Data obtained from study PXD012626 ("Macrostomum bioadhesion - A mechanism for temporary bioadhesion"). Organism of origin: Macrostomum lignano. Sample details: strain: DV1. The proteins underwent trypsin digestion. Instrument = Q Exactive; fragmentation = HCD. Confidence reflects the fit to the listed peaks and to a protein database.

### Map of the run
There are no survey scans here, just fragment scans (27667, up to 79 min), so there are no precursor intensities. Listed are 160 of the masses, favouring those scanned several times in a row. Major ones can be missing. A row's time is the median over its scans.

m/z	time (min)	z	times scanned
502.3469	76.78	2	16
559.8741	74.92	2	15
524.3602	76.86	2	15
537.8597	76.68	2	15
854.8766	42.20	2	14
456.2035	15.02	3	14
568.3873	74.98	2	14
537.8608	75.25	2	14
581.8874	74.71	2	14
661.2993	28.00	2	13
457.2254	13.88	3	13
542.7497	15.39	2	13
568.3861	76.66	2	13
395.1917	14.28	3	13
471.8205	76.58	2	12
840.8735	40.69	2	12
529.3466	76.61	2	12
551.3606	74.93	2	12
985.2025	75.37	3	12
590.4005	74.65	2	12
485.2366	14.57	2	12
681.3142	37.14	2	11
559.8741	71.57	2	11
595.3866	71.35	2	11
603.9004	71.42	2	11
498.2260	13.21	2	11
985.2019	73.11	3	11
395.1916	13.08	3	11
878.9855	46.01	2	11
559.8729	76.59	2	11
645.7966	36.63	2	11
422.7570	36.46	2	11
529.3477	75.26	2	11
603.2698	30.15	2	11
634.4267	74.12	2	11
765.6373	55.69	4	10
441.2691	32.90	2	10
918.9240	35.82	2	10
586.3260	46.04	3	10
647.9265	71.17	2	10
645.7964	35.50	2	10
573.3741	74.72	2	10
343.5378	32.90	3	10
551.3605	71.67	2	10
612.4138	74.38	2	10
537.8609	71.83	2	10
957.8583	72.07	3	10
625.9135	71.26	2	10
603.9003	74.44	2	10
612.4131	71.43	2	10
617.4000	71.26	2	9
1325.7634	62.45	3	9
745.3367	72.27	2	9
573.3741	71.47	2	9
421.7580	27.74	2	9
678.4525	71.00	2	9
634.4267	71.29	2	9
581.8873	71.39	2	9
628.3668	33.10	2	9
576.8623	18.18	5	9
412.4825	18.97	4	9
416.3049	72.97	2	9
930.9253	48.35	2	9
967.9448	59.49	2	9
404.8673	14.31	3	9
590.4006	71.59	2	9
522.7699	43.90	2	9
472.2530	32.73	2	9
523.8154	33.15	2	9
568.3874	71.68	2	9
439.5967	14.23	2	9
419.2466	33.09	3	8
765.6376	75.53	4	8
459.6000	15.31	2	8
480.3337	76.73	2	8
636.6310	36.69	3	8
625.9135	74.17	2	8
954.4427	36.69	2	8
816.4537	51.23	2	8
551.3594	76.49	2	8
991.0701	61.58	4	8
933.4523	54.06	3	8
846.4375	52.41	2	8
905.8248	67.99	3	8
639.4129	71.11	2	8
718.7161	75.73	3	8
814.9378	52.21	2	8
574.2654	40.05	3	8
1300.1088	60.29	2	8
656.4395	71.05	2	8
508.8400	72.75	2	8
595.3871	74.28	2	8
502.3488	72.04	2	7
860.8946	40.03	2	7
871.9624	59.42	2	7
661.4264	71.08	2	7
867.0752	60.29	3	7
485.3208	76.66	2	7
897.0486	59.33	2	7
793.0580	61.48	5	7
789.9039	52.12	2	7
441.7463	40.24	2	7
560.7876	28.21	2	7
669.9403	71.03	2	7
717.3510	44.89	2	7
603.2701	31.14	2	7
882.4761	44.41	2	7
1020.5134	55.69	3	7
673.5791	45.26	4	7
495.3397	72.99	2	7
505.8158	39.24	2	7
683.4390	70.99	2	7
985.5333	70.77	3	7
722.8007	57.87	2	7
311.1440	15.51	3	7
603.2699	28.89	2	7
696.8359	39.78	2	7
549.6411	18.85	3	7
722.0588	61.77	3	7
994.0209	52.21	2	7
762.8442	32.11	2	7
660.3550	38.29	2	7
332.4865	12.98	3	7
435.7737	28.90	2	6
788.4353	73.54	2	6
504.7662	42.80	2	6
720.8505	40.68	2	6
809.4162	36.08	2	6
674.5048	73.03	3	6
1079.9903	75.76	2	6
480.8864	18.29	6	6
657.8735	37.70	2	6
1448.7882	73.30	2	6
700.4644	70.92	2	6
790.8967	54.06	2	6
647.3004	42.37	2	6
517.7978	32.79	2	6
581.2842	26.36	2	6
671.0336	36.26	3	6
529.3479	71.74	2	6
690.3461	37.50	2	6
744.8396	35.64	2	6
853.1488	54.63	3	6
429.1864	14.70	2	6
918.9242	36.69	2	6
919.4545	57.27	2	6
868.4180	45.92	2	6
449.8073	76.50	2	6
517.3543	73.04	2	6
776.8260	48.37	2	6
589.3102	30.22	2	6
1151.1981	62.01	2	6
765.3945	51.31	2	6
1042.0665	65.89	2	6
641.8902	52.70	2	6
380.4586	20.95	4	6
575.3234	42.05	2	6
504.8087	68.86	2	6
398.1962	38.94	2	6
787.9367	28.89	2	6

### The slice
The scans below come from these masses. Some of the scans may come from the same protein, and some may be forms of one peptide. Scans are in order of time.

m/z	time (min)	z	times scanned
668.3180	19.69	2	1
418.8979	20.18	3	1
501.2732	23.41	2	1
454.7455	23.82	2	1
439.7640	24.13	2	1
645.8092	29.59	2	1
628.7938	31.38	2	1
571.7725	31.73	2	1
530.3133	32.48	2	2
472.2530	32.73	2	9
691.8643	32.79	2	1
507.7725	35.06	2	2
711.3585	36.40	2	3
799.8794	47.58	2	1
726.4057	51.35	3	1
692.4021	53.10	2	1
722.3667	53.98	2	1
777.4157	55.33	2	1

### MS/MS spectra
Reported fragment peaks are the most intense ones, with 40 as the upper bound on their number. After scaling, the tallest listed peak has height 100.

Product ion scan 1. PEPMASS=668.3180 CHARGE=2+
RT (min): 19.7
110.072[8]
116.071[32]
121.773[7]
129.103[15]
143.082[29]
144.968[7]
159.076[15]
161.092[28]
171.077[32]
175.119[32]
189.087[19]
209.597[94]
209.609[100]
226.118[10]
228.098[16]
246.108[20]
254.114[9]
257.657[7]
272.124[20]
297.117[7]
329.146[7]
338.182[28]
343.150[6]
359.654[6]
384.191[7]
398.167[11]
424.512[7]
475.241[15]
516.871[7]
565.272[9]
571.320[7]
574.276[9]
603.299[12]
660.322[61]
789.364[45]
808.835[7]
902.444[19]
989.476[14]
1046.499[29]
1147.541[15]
Candidates:
#1 STTGSLEGQHYR [99%]
Protein: Cathepsin L (A0A1I8GYX4)
Interpreted peaks:
| m/z | ion |
|---|---|
| 175.119 | y1 |
| 338.182 | y2 |
| 475.241 | y3 |
| 603.299 | y4 |
| 660.322 | y5 |
| 789.364 | y6 |
| 902.444 | y7 |
| 989.476 | y8 |
| 1046.499 | y9 |
| 1147.541 | y10 |
| 574.276 | y10(2+) |
| 189.087 | b2 |
| 565.272 | y10-H2O(2+) |
| 171.077 | b2-H2O |
| 272.124 | b3-H2O |
| 329.146 | b4-H2O |
| 161.092 | a2 |
| 159.076 | internal TG |
| 228.098 | internal TGS-H2O |
| 246.108 | internal TGS |
| 110.072 | imm H |

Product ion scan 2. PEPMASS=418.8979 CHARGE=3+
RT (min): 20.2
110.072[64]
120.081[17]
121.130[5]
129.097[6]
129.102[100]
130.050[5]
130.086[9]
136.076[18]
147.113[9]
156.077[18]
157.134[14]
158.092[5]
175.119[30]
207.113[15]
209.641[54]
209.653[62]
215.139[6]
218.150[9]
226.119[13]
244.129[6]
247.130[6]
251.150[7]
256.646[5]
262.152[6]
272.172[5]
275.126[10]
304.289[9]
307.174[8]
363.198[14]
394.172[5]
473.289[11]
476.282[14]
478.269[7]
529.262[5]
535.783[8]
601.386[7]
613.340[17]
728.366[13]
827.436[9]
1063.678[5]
Candidates:
#1 LADKVDHLTSR [99%]
Protein: Uncharacterized protein (BOX15_Mlig025816g1, A0A267FBP6)
Interpreted peaks:
| m/z | ion |
|---|---|
| 175.119 | y1 |
| 262.152 | y2 |
| 363.198 | y3 |
| 476.282 | y4 |
| 613.340 | y5 |
| 307.174 | y5(2+) |
| 728.366 | y6 |
| 827.436 | y7 |
| 478.269 | y8(2+) |
| 535.783 | y9(2+) |
| 158.092 | y1-NH3 |
| 157.134 | a2 |
| 110.072 | imm H |

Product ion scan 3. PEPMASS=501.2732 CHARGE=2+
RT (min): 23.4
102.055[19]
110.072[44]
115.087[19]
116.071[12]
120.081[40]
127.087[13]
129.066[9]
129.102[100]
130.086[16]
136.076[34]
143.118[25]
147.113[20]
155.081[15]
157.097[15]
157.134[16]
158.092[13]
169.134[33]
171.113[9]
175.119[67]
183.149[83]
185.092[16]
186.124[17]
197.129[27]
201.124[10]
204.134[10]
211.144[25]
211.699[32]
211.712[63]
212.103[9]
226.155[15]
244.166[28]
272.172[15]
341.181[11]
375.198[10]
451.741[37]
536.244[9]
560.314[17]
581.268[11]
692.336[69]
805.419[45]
Candidates:
#1 VPLGYNNPK [95%]
Protein: Methyltransferase domain-containing protein (BOX15_Mlig029050g1, A0A267FIN8)
Interpreted peaks:
| m/z | ion |
|---|---|
| 147.113 | y1 |
| 244.166 | y2 |
| 692.336 | y6 |
| 805.419 | y7 |
| 451.741 | y8(2+) |
| 197.129 | b2 |
| 129.102 | y1-H2O |
| 130.086 | y1-NH3 |
| 226.155 | y2-H2O |
| 341.181 | y3-NH3 |
| 169.134 | a2 |
| 136.076 | imm Y |

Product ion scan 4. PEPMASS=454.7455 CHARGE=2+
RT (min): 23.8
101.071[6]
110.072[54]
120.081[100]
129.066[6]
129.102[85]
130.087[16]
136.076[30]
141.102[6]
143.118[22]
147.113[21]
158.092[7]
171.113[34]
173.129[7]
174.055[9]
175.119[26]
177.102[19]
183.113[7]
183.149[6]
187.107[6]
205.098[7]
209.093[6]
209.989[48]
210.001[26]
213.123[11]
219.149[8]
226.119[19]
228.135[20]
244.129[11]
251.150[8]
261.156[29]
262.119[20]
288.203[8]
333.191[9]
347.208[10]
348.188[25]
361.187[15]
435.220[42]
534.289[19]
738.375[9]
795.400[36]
Candidates:
#1 IGGFVSSNK [99%]
Protein: Uncharacterized protein (BOX15_Mlig025816g1, A0A267FBP6)
Interpreted peaks:
| m/z | ion |
|---|---|
| 147.113 | y1 |
| 261.156 | y2 |
| 348.188 | y3 |
| 435.220 | y4 |
| 534.289 | y5 |
| 738.375 | y7 |
| 795.400 | y8 |
| 171.113 | b2 |
| 228.135 | b3 |
| 129.102 | y1-H2O |
| 130.087 | y1-NH3 |
| 244.129 | y2-NH3 |
| 143.118 | a2 |
| 177.102 | internal GF-CO |
| 187.107 | internal VS |
| 205.098 | internal GF |
| 262.119 | internal GGF |
| 361.187 | internal GGFV |
| 120.081 | imm F |

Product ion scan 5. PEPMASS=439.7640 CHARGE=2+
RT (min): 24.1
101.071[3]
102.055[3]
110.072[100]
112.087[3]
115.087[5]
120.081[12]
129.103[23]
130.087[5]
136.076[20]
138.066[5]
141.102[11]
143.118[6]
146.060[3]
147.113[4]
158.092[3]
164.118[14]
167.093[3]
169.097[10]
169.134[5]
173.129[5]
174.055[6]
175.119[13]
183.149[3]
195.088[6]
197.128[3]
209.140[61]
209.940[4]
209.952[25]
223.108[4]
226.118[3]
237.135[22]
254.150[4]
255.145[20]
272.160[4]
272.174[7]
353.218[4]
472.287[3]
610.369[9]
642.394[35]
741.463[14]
Candidates:
#1 HVGLTVPR [99%]
Protein: Arrestin C-terminal-like domain-containing protein (BOX15_Mlig001363g2, A0A267EIY4)
Interpreted peaks:
| m/z | ion |
|---|---|
| 175.119 | y1 |
| 272.174 | y2 |
| 472.287 | y4 |
| 642.394 | y6 |
| 741.463 | y7 |
| 237.135 | b2 |
| 158.092 | y1-NH3 |
| 255.145 | y2-NH3 |
| 209.140 | a2 |
| 169.134 | internal VP-CO |
| 197.128 | internal VP |
| 254.150 | internal GLT-H2O |
| 272.160 | internal GLT |
| 110.072 | imm H |
| 112.087 | imm R-NH3 |

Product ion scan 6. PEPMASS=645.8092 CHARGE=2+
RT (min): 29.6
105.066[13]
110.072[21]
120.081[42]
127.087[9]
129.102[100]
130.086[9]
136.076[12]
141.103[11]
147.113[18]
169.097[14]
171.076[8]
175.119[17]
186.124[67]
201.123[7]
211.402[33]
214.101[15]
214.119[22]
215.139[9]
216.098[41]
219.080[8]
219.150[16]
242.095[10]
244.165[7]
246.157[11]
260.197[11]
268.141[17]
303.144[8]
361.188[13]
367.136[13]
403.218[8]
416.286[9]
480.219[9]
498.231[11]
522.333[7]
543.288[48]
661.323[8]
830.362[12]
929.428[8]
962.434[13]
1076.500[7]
Candidates:
#1 SQIWDTAGQER [90%]
Protein: Uncharacterized protein (BOX15_Mlig011041g1, A0A267GJM0)
Interpreted peaks:
| m/z | ion |
|---|---|
| 175.119 | y1 |
| 661.323 | y6 |
| 962.434 | y8 |
| 216.098 | b2 |
| 498.231 | b4-NH3 |

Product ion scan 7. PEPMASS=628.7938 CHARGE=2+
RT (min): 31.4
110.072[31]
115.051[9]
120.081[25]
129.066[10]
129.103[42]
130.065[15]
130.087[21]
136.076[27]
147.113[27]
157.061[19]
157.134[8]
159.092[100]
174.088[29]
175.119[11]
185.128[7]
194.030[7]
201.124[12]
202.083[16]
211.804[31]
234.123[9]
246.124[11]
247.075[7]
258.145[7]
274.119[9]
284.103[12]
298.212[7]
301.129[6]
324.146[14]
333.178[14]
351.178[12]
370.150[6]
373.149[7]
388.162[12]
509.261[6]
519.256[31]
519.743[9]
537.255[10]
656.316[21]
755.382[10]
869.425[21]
Candidates:
#1 NSWNVHWGEK [99%]
Protein: Cathepsin L (A0A1I8GYX4)
Interpreted peaks:
| m/z | ion |
|---|---|
| 147.113 | y1 |
| 333.178 | y3 |
| 519.256 | y4 |
| 656.316 | y5 |
| 755.382 | y6 |
| 869.425 | y7 |
| 202.083 | b2 |
| 388.162 | b3 |
| 129.103 | y1-H2O |
| 130.087 | y1-NH3 |
| 258.145 | y2-H2O |
| 519.743 | y8-NH3(2+) |
| 370.150 | b3-H2O |
| 174.088 | a2 |
| 246.124 | internal SW-CO |
| 274.119 | internal SW |
| 301.129 | internal WN |
| 324.146 | internal HW |
| 351.178 | internal NVH |
| 373.149 | internal WGE |
| 537.255 | internal WNVH |
| 110.072 | imm H |
| 159.092 | imm W |

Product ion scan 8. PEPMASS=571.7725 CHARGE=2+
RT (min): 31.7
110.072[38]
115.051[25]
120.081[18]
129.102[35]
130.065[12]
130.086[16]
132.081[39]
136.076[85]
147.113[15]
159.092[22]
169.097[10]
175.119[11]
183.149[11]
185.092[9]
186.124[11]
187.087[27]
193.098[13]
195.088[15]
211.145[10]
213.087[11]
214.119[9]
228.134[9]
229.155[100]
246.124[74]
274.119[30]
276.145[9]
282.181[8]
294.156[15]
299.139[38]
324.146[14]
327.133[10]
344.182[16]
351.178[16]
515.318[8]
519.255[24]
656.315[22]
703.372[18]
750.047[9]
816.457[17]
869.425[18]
Against scan 7, this peptide measures about 114.04 Da lighter. The peaks in common include that scan's y1, y4, y5 and y7. Shifted by that mass: that scan's b3 to 274.119 (b2 here).
Candidates:
#1 SWNVHWGEK [98%]
Protein: Cathepsin L (A0A1I8GYX4)
Interpreted peaks:
| m/z | ion |
|---|---|
| 147.113 | y1 |
| 519.255 | y4 |
| 656.315 | y5 |
| 869.425 | y7 |
| 274.119 | b2 |
| 129.102 | y1-H2O |
| 130.086 | y1-NH3 |
| 246.124 | a2 |
| 351.178 | internal NVH |
| 110.072 | imm H |
| 159.092 | imm W |

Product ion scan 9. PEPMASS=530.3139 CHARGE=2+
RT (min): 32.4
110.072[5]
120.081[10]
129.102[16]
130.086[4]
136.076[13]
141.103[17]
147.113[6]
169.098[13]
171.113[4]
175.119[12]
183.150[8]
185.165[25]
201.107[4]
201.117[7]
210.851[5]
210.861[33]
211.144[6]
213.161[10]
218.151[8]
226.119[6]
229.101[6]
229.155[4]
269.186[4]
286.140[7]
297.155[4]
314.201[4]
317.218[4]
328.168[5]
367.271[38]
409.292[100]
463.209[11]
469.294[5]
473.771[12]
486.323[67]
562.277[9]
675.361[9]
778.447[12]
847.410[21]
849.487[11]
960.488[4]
Candidates:
#1 IPAGASVFVAK [90%]
Protein: SH3 domain-containing protein (BOX15_Mlig012381g1, A0A267G676)
Interpreted peaks:
| m/z | ion |
|---|---|
| 147.113 | y1 |
| 218.151 | y2 |
| 317.218 | y3 |
| 778.447 | y8 |
| 849.487 | y9 |
| 473.771 | y10(2+) |
| 211.144 | b2 |
| 129.102 | y1-H2O |
| 130.086 | y1-NH3 |
| 183.150 | a2 |
| 120.081 | imm F |
Likely co-fragmented peptide: VLGDLVGAC[Carbamidomethyl]R (2+, m/z 530.29): y1 175.119, b2 213.161, y4 463.209, y5 562.277, y6 675.361, y8 847.410, y9 960.488

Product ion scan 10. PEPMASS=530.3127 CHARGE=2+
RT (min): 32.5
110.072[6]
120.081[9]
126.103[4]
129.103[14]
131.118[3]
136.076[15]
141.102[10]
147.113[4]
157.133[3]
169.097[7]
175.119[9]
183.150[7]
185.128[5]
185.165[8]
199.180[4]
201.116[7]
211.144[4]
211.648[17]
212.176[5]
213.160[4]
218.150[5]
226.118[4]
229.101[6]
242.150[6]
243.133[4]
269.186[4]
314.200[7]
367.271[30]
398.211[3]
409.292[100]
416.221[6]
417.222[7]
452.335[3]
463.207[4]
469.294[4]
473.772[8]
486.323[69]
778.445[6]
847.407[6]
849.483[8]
The same precursor as scan 9 and at about the same time. Recurring here: that scan's b2, y1, y2, y8, y9 and y10(2+).
Candidates:
#1 IPAGASVFVAK [90%]
Protein: SH3 domain-containing protein (BOX15_Mlig012381g1, A0A267G676)
Interpreted peaks:
| m/z | ion |
|---|---|
| 147.113 | y1 |
| 218.150 | y2 |
| 778.445 | y8 |
| 849.483 | y9 |
| 473.772 | y10(2+) |
| 211.144 | b2 |
| 129.103 | y1-H2O |
| 183.150 | a2 |
| 120.081 | imm F |

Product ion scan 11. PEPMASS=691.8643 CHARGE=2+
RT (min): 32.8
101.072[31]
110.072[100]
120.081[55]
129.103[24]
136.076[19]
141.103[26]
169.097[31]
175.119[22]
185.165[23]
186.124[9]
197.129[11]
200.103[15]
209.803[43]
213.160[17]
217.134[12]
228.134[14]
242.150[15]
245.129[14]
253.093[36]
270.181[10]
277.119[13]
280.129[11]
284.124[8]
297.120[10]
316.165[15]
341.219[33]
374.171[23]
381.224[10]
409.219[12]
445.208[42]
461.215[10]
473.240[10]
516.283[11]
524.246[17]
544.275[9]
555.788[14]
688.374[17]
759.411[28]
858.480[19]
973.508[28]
Candidates:
#1 ASIHDVASAVANAR selected as M+1 [90%]
Protein: Uncharacterized protein (BOX15_Mlig025816g1, A0A267FBP6)
Interpreted peaks:
| m/z | ion |
|---|---|
| 175.119 | y1 |
| 688.374 | y7 |
| 759.411 | y8 |
| 858.480 | y9 |
| 973.508 | y10 |
| 555.788 | y11(2+) |
| 409.219 | b4 |
| 524.246 | b5 |
| 381.224 | a4 |
| 242.150 | internal AVA |
| 110.072 | imm H |

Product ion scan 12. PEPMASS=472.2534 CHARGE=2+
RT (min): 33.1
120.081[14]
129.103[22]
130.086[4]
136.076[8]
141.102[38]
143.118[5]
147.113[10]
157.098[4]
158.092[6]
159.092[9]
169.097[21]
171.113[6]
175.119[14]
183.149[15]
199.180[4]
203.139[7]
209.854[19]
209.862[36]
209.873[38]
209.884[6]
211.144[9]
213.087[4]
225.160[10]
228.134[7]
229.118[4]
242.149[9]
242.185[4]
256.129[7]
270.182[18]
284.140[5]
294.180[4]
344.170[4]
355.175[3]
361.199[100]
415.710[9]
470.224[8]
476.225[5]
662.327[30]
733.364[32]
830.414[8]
Candidates:
#1 LPASVDWR [99%]
Protein: Cathepsin L (A0A1I8GYX4)
Interpreted peaks:
| m/z | ion |
|---|---|
| 175.119 | y1 |
| 361.199 | y2 |
| 476.225 | y3 |
| 662.327 | y5 |
| 733.364 | y6 |
| 830.414 | y7 |
| 415.710 | y7(2+) |
| 211.144 | b2 |
| 158.092 | y1-NH3 |
| 344.170 | y2-NH3 |
| 183.149 | a2 |
| 141.102 | internal PA-CO |
| 169.097 | internal PA |
| 256.129 | internal PAS |
| 470.224 | internal PASVD |
| 159.092 | imm W |

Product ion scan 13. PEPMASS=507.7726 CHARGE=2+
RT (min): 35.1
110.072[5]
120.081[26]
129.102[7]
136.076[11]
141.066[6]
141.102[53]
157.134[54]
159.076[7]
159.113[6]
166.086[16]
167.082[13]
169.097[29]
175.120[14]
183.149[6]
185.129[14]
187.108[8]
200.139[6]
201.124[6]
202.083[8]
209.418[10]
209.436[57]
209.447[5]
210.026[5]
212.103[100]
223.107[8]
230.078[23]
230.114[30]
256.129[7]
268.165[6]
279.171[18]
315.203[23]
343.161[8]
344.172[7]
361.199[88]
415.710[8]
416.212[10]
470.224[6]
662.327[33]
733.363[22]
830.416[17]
Compared with scan 12, this peptide measures about 71.04 Da heavier. The peaks in common include that scan's y1, y2, y5, y6, y7 and y7(2+).
Candidates:
#1 ALPASVDWR [99%]
Protein: Cathepsin L (A0A1I8GYX4)
Interpreted peaks:
| m/z | ion |
|---|---|
| 175.120 | y1 |
| 361.199 | y2 |
| 662.327 | y5 |
| 733.363 | y6 |
| 830.416 | y7 |
| 415.710 | y7(2+) |
| 185.129 | b2 |
| 344.172 | y2-NH3 |
| 157.134 | a2 |
| 256.129 | internal PAS |
| 470.224 | internal PASVD |

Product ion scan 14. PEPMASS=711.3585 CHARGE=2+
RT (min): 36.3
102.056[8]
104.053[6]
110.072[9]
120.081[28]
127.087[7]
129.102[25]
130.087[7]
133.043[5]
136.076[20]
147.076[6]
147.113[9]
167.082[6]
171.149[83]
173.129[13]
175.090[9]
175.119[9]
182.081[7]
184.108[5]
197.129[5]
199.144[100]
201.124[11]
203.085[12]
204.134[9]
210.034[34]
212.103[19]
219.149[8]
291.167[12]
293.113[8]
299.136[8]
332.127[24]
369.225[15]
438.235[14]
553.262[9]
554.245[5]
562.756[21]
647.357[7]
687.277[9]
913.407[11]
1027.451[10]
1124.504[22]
Candidates:
#1 VVVPNSC[Carbamidomethyl]LDFSGK [99%]
Protein: SH3 domain-containing protein (BOX15_Mlig012381g1, A0A267G676)
Interpreted peaks:
| m/z | ion |
|---|---|
| 147.113 | y1 |
| 204.134 | y2 |
| 291.167 | y3 |
| 438.235 | y4 |
| 553.262 | y5 |
| 913.407 | y8 |
| 1027.451 | y9 |
| 1124.504 | y10 |
| 562.756 | y10(2+) |
| 199.144 | b2 |
| 129.102 | y1-H2O |
| 130.087 | y1-NH3 |
| 554.245 | y10-NH3(2+) |
| 171.149 | a2 |
| 184.108 | internal PN-CO |
| 197.129 | internal VP |
| 212.103 | internal PN |
| 299.136 | internal PNS |
| 687.277 | internal PNSC[Carbamidomethyl]LD |
| 120.081 | imm F |
| 133.043 | imm C(cam) |

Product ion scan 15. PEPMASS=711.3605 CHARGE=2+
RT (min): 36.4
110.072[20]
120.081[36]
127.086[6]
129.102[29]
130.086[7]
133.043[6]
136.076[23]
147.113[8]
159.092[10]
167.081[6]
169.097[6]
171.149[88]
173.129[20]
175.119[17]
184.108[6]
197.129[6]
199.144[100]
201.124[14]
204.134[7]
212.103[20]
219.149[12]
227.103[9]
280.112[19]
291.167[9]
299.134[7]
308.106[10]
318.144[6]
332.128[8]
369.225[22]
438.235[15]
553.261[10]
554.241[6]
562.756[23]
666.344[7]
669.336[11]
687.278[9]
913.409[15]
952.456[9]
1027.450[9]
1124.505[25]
The same precursor as scan 14 and at about the same time. The peaks in common include that scan's y2, y3, y4, y5, y8, y9, y10 and y10(2+).
Candidates:
#1 VVVPNSC[Carbamidomethyl]LDFSGK [99%]
Protein: SH3 domain-containing protein (BOX15_Mlig012381g1, A0A267G676)
Interpreted peaks:
| m/z | ion |
|---|---|
| 147.113 | y1 |
| 204.134 | y2 |
| 291.167 | y3 |
| 438.235 | y4 |
| 553.261 | y5 |
| 666.344 | y6 |
| 913.409 | y8 |
| 1027.450 | y9 |
| 1124.505 | y10 |
| 562.756 | y10(2+) |
| 199.144 | b2 |
| 129.102 | y1-H2O |
| 130.086 | y1-NH3 |
| 554.241 | y10-NH3(2+) |
| 171.149 | a2 |
| 184.108 | internal PN-CO |
| 197.129 | internal VP |
| 212.103 | internal PN |
| 299.134 | internal PNS |
| 687.278 | internal PNSC[Carbamidomethyl]LD |
| 120.081 | imm F |
| 133.043 | imm C(cam) |

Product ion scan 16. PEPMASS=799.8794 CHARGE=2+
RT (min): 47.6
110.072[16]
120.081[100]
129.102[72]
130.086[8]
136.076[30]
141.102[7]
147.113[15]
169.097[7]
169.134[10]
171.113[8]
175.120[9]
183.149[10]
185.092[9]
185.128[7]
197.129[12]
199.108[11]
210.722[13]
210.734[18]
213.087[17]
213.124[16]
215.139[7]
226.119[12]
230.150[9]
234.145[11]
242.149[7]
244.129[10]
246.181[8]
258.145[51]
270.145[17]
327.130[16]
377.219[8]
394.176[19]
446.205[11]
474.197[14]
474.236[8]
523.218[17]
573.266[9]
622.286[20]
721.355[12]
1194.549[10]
Candidates:
#1 SGLFPDNFVVEC[Carbamidomethyl]SK [99%]
Protein: SH3 domain-containing protein (BOX15_Mlig012381g1, A0A267G676)
Interpreted peaks:
| m/z | ion |
|---|---|
| 147.113 | y1 |
| 234.145 | y2 |
| 394.176 | y3 |
| 523.218 | y4 |
| 622.286 | y5 |
| 721.355 | y6 |
| 1194.549 | y10 |
| 258.145 | b3 |
| 129.102 | y1-H2O |
| 130.086 | y1-NH3 |
| 230.150 | a3 |
| 171.113 | internal GL |
| 185.092 | internal PD-CO |
| 213.087 | internal PD |
| 327.130 | internal PDN |
| 474.197 | internal FPDN |
| 573.266 | internal PDNFV |
| 120.081 | imm F |

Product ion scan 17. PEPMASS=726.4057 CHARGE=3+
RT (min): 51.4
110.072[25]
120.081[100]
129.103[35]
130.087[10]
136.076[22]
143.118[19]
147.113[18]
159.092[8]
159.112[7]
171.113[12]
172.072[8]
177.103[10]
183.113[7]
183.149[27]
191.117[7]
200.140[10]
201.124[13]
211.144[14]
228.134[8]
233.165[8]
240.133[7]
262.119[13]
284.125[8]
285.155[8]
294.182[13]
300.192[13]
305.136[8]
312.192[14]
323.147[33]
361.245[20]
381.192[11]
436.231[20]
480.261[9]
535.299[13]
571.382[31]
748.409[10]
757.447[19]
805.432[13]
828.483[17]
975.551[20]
Candidates:
#1 ANHIVGGVGLGNIFAGEPITLK [99%]
Protein: SH3 domain-containing protein (BOX15_Mlig012381g1, A0A267G676)
Interpreted peaks:
| m/z | ion |
|---|---|
| 147.113 | y1 |
| 361.245 | y3 |
| 571.382 | y5 |
| 757.447 | y7 |
| 828.483 | y8 |
| 323.147 | b3 |
| 436.231 | b4 |
| 535.299 | b5 |
| 748.409 | b8 |
| 805.432 | b9 |
| 129.103 | y1-H2O |
| 130.087 | y1-NH3 |
| 305.136 | b3-H2O |
| 143.118 | internal GL-CO |
| 171.113 | internal GL |
| 172.072 | internal GN |
| 183.149 | internal PI-CO |
| 200.140 | internal NI-CO |
| 211.144 | internal PI |
| 228.134 | internal NI |
| 284.125 | internal GEP |
| 285.155 | internal LGN |
| 294.182 | internal PIT-H2O |
| 312.192 | internal PIT |
| 110.072 | imm H |
| 120.081 | imm F |

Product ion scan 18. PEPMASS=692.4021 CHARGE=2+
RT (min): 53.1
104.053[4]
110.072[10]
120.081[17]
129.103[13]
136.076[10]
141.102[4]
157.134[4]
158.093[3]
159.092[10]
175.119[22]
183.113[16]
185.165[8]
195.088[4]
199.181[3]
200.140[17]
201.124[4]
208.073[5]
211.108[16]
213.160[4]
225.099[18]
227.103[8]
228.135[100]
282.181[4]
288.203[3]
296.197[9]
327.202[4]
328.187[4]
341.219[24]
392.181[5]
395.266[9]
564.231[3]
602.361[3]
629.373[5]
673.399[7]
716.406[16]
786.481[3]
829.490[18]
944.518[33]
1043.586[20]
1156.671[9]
Candidates:
#1 LNLVDLSNNLIR [99%]
Protein: LRRCT domain-containing protein (A0A1I8HC62)
Interpreted peaks:
| m/z | ion |
|---|---|
| 175.119 | y1 |
| 288.203 | y2 |
| 629.373 | y5 |
| 716.406 | y6 |
| 829.490 | y7 |
| 944.518 | y8 |
| 1043.586 | y9 |
| 1156.671 | y10 |
| 228.135 | b2 |
| 341.219 | b3 |
| 158.093 | y1-NH3 |
| 211.108 | b2-NH3 |
| 200.140 | a2 |
| 183.113 | internal LS-H2O |
| 185.165 | internal LV-CO |
| 201.124 | internal LS |
| 213.160 | internal LV |
| 327.202 | internal NLV |
| 328.187 | internal LVD |

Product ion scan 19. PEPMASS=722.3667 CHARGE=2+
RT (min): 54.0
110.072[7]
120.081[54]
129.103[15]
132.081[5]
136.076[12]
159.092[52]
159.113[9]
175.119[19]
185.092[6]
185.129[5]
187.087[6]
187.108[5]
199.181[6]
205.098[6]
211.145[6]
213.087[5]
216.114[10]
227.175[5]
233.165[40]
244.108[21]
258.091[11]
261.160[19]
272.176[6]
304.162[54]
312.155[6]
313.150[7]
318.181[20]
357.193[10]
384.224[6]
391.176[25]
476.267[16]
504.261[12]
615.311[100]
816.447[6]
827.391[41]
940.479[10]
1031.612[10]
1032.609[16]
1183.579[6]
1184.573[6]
Candidates:
#1 IFGWLPDPVDER [99%]
Protein: RNase H domain-containing protein (A0A1I8GJK7)
Interpreted peaks:
| m/z | ion |
|---|---|
| 175.119 | y1 |
| 304.162 | y2 |
| 615.311 | y5 |
| 827.391 | y7 |
| 940.479 | y8 |
| 1183.579 | y10 |
| 261.160 | b2 |
| 318.181 | b3 |
| 504.261 | b4 |
| 233.165 | a2 |
| 476.267 | a4 |
| 185.092 | internal PD-CO |
| 205.098 | internal FG |
| 211.145 | internal LP |
| 213.087 | internal PD |
| 216.114 | internal GW-CO |
| 244.108 | internal GW |
| 312.155 | internal DPV |
| 357.193 | internal GWL |
| 391.176 | internal FGW |
| 120.081 | imm F |
| 159.092 | imm W |
| 1184.573 | y10 isotope |

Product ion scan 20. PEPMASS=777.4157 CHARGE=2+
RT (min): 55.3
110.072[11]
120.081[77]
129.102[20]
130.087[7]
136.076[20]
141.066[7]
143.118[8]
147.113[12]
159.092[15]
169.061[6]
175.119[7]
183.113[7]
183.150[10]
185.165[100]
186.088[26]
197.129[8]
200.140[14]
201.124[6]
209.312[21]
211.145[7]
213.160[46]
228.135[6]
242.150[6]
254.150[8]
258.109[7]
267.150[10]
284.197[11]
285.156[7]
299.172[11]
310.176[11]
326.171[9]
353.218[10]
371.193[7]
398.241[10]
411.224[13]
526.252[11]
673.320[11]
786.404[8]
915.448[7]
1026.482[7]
Candidates:
#1 LVANIQELFDTYK [99%]
Protein: RNase H domain-containing protein (A0A1I8GJK7)
Interpreted peaks:
| m/z | ion |
|---|---|
| 147.113 | y1 |
| 310.176 | y2 |
| 411.224 | y3 |
| 526.252 | y4 |
| 673.320 | y5 |
| 786.404 | y6 |
| 915.448 | y7 |
| 213.160 | b2 |
| 284.197 | b3 |
| 398.241 | b4 |
| 129.102 | y1-H2O |
| 130.087 | y1-NH3 |
| 1026.482 | y8-NH3 |
| 185.165 | a2 |
| 186.088 | internal AN |
| 200.140 | internal NI-CO |
| 228.135 | internal NI |
| 242.150 | internal IQ |
| 258.109 | internal QE |
| 285.156 | internal VAN |
| 299.172 | internal ANI |
| 371.193 | internal IQE |
| 120.081 | imm F |
| 136.076 | imm Y |

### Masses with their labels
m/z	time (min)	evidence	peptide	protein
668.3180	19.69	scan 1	STTGSLEGQHYR	Cathepsin L (A0A1I8GYX4)
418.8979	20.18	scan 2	LADKVDHLTSR	Uncharacterized protein (A0A267FBP6)
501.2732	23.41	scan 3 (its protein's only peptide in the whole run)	VPLGYNNPK	Methyltransferase domain-containing protein (A0A267FIN8) (rests on one peptide)
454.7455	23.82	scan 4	IGGFVSSNK	Uncharacterized protein (A0A267FBP6)
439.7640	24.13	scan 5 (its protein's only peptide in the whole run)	HVGLTVPR	Arrestin C-terminal-like domain-containing protein (A0A267EIY4) (rests on one peptide)
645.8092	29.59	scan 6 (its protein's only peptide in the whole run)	SQIWDTAGQER	Uncharacterized protein (A0A267GJM0) (rests on one peptide)
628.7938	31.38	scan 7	NSWNVHWGEK	Cathepsin L (A0A1I8GYX4)
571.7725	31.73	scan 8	SWNVHWGEK	Cathepsin L (A0A1I8GYX4)
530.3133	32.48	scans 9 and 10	IPAGASVFVAK	SH3 domain-containing protein (A0A267G676)
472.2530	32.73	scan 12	LPASVDWR	Cathepsin L (A0A1I8GYX4)
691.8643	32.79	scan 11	ASIHDVASAVANAR selected as M+1	Uncharacterized protein (A0A267FBP6)
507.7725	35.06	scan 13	ALPASVDWR	Cathepsin L (A0A1I8GYX4)
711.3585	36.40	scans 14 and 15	VVVPNSC[Carbamidomethyl]LDFSGK	SH3 domain-containing protein (A0A267G676)
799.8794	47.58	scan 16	SGLFPDNFVVEC[Carbamidomethyl]SK	SH3 domain-containing protein (A0A267G676)
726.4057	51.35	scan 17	ANHIVGGVGLGNIFAGEPITLK	SH3 domain-containing protein (A0A267G676)
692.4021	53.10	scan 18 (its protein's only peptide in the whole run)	LNLVDLSNNLIR	LRRCT domain-containing protein (A0A1I8HC62) (rests on one peptide)
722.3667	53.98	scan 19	IFGWLPDPVDER	RNase H domain-containing protein (A0A1I8GJK7)
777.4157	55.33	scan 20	LVANIQELFDTYK	RNase H domain-containing protein (A0A1I8GJK7)

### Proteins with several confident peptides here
- Scans 1, 7, 8, 12 and 13: 5 peptides of Cathepsin L (A0A1I8GYX4). These scans cover residues 198-206, 227-238 and 382-391 of its 415 residues.
- Scans 2, 4 and 11: 3 peptides of Uncharacterized protein (BOX15_Mlig025816g1, A0A267FBP6). These scans cover residues 153-161, 345-358 and 417-427 of its 492 residues.
- Scans 9, 10, 14, 15, 16 and 17: 4 peptides of SH3 domain-containing protein (BOX15_Mlig012381g1, A0A267G676). These scans cover residues 53-66, 76-86, 104-116 and 135-156 of its 393 residues.
- Scans 19 and 20: 2 peptides of RNase H domain-containing protein (A0A1I8GJK7). These scans cover residues 3058-3070 and 3132-3143 of its 3249 residues.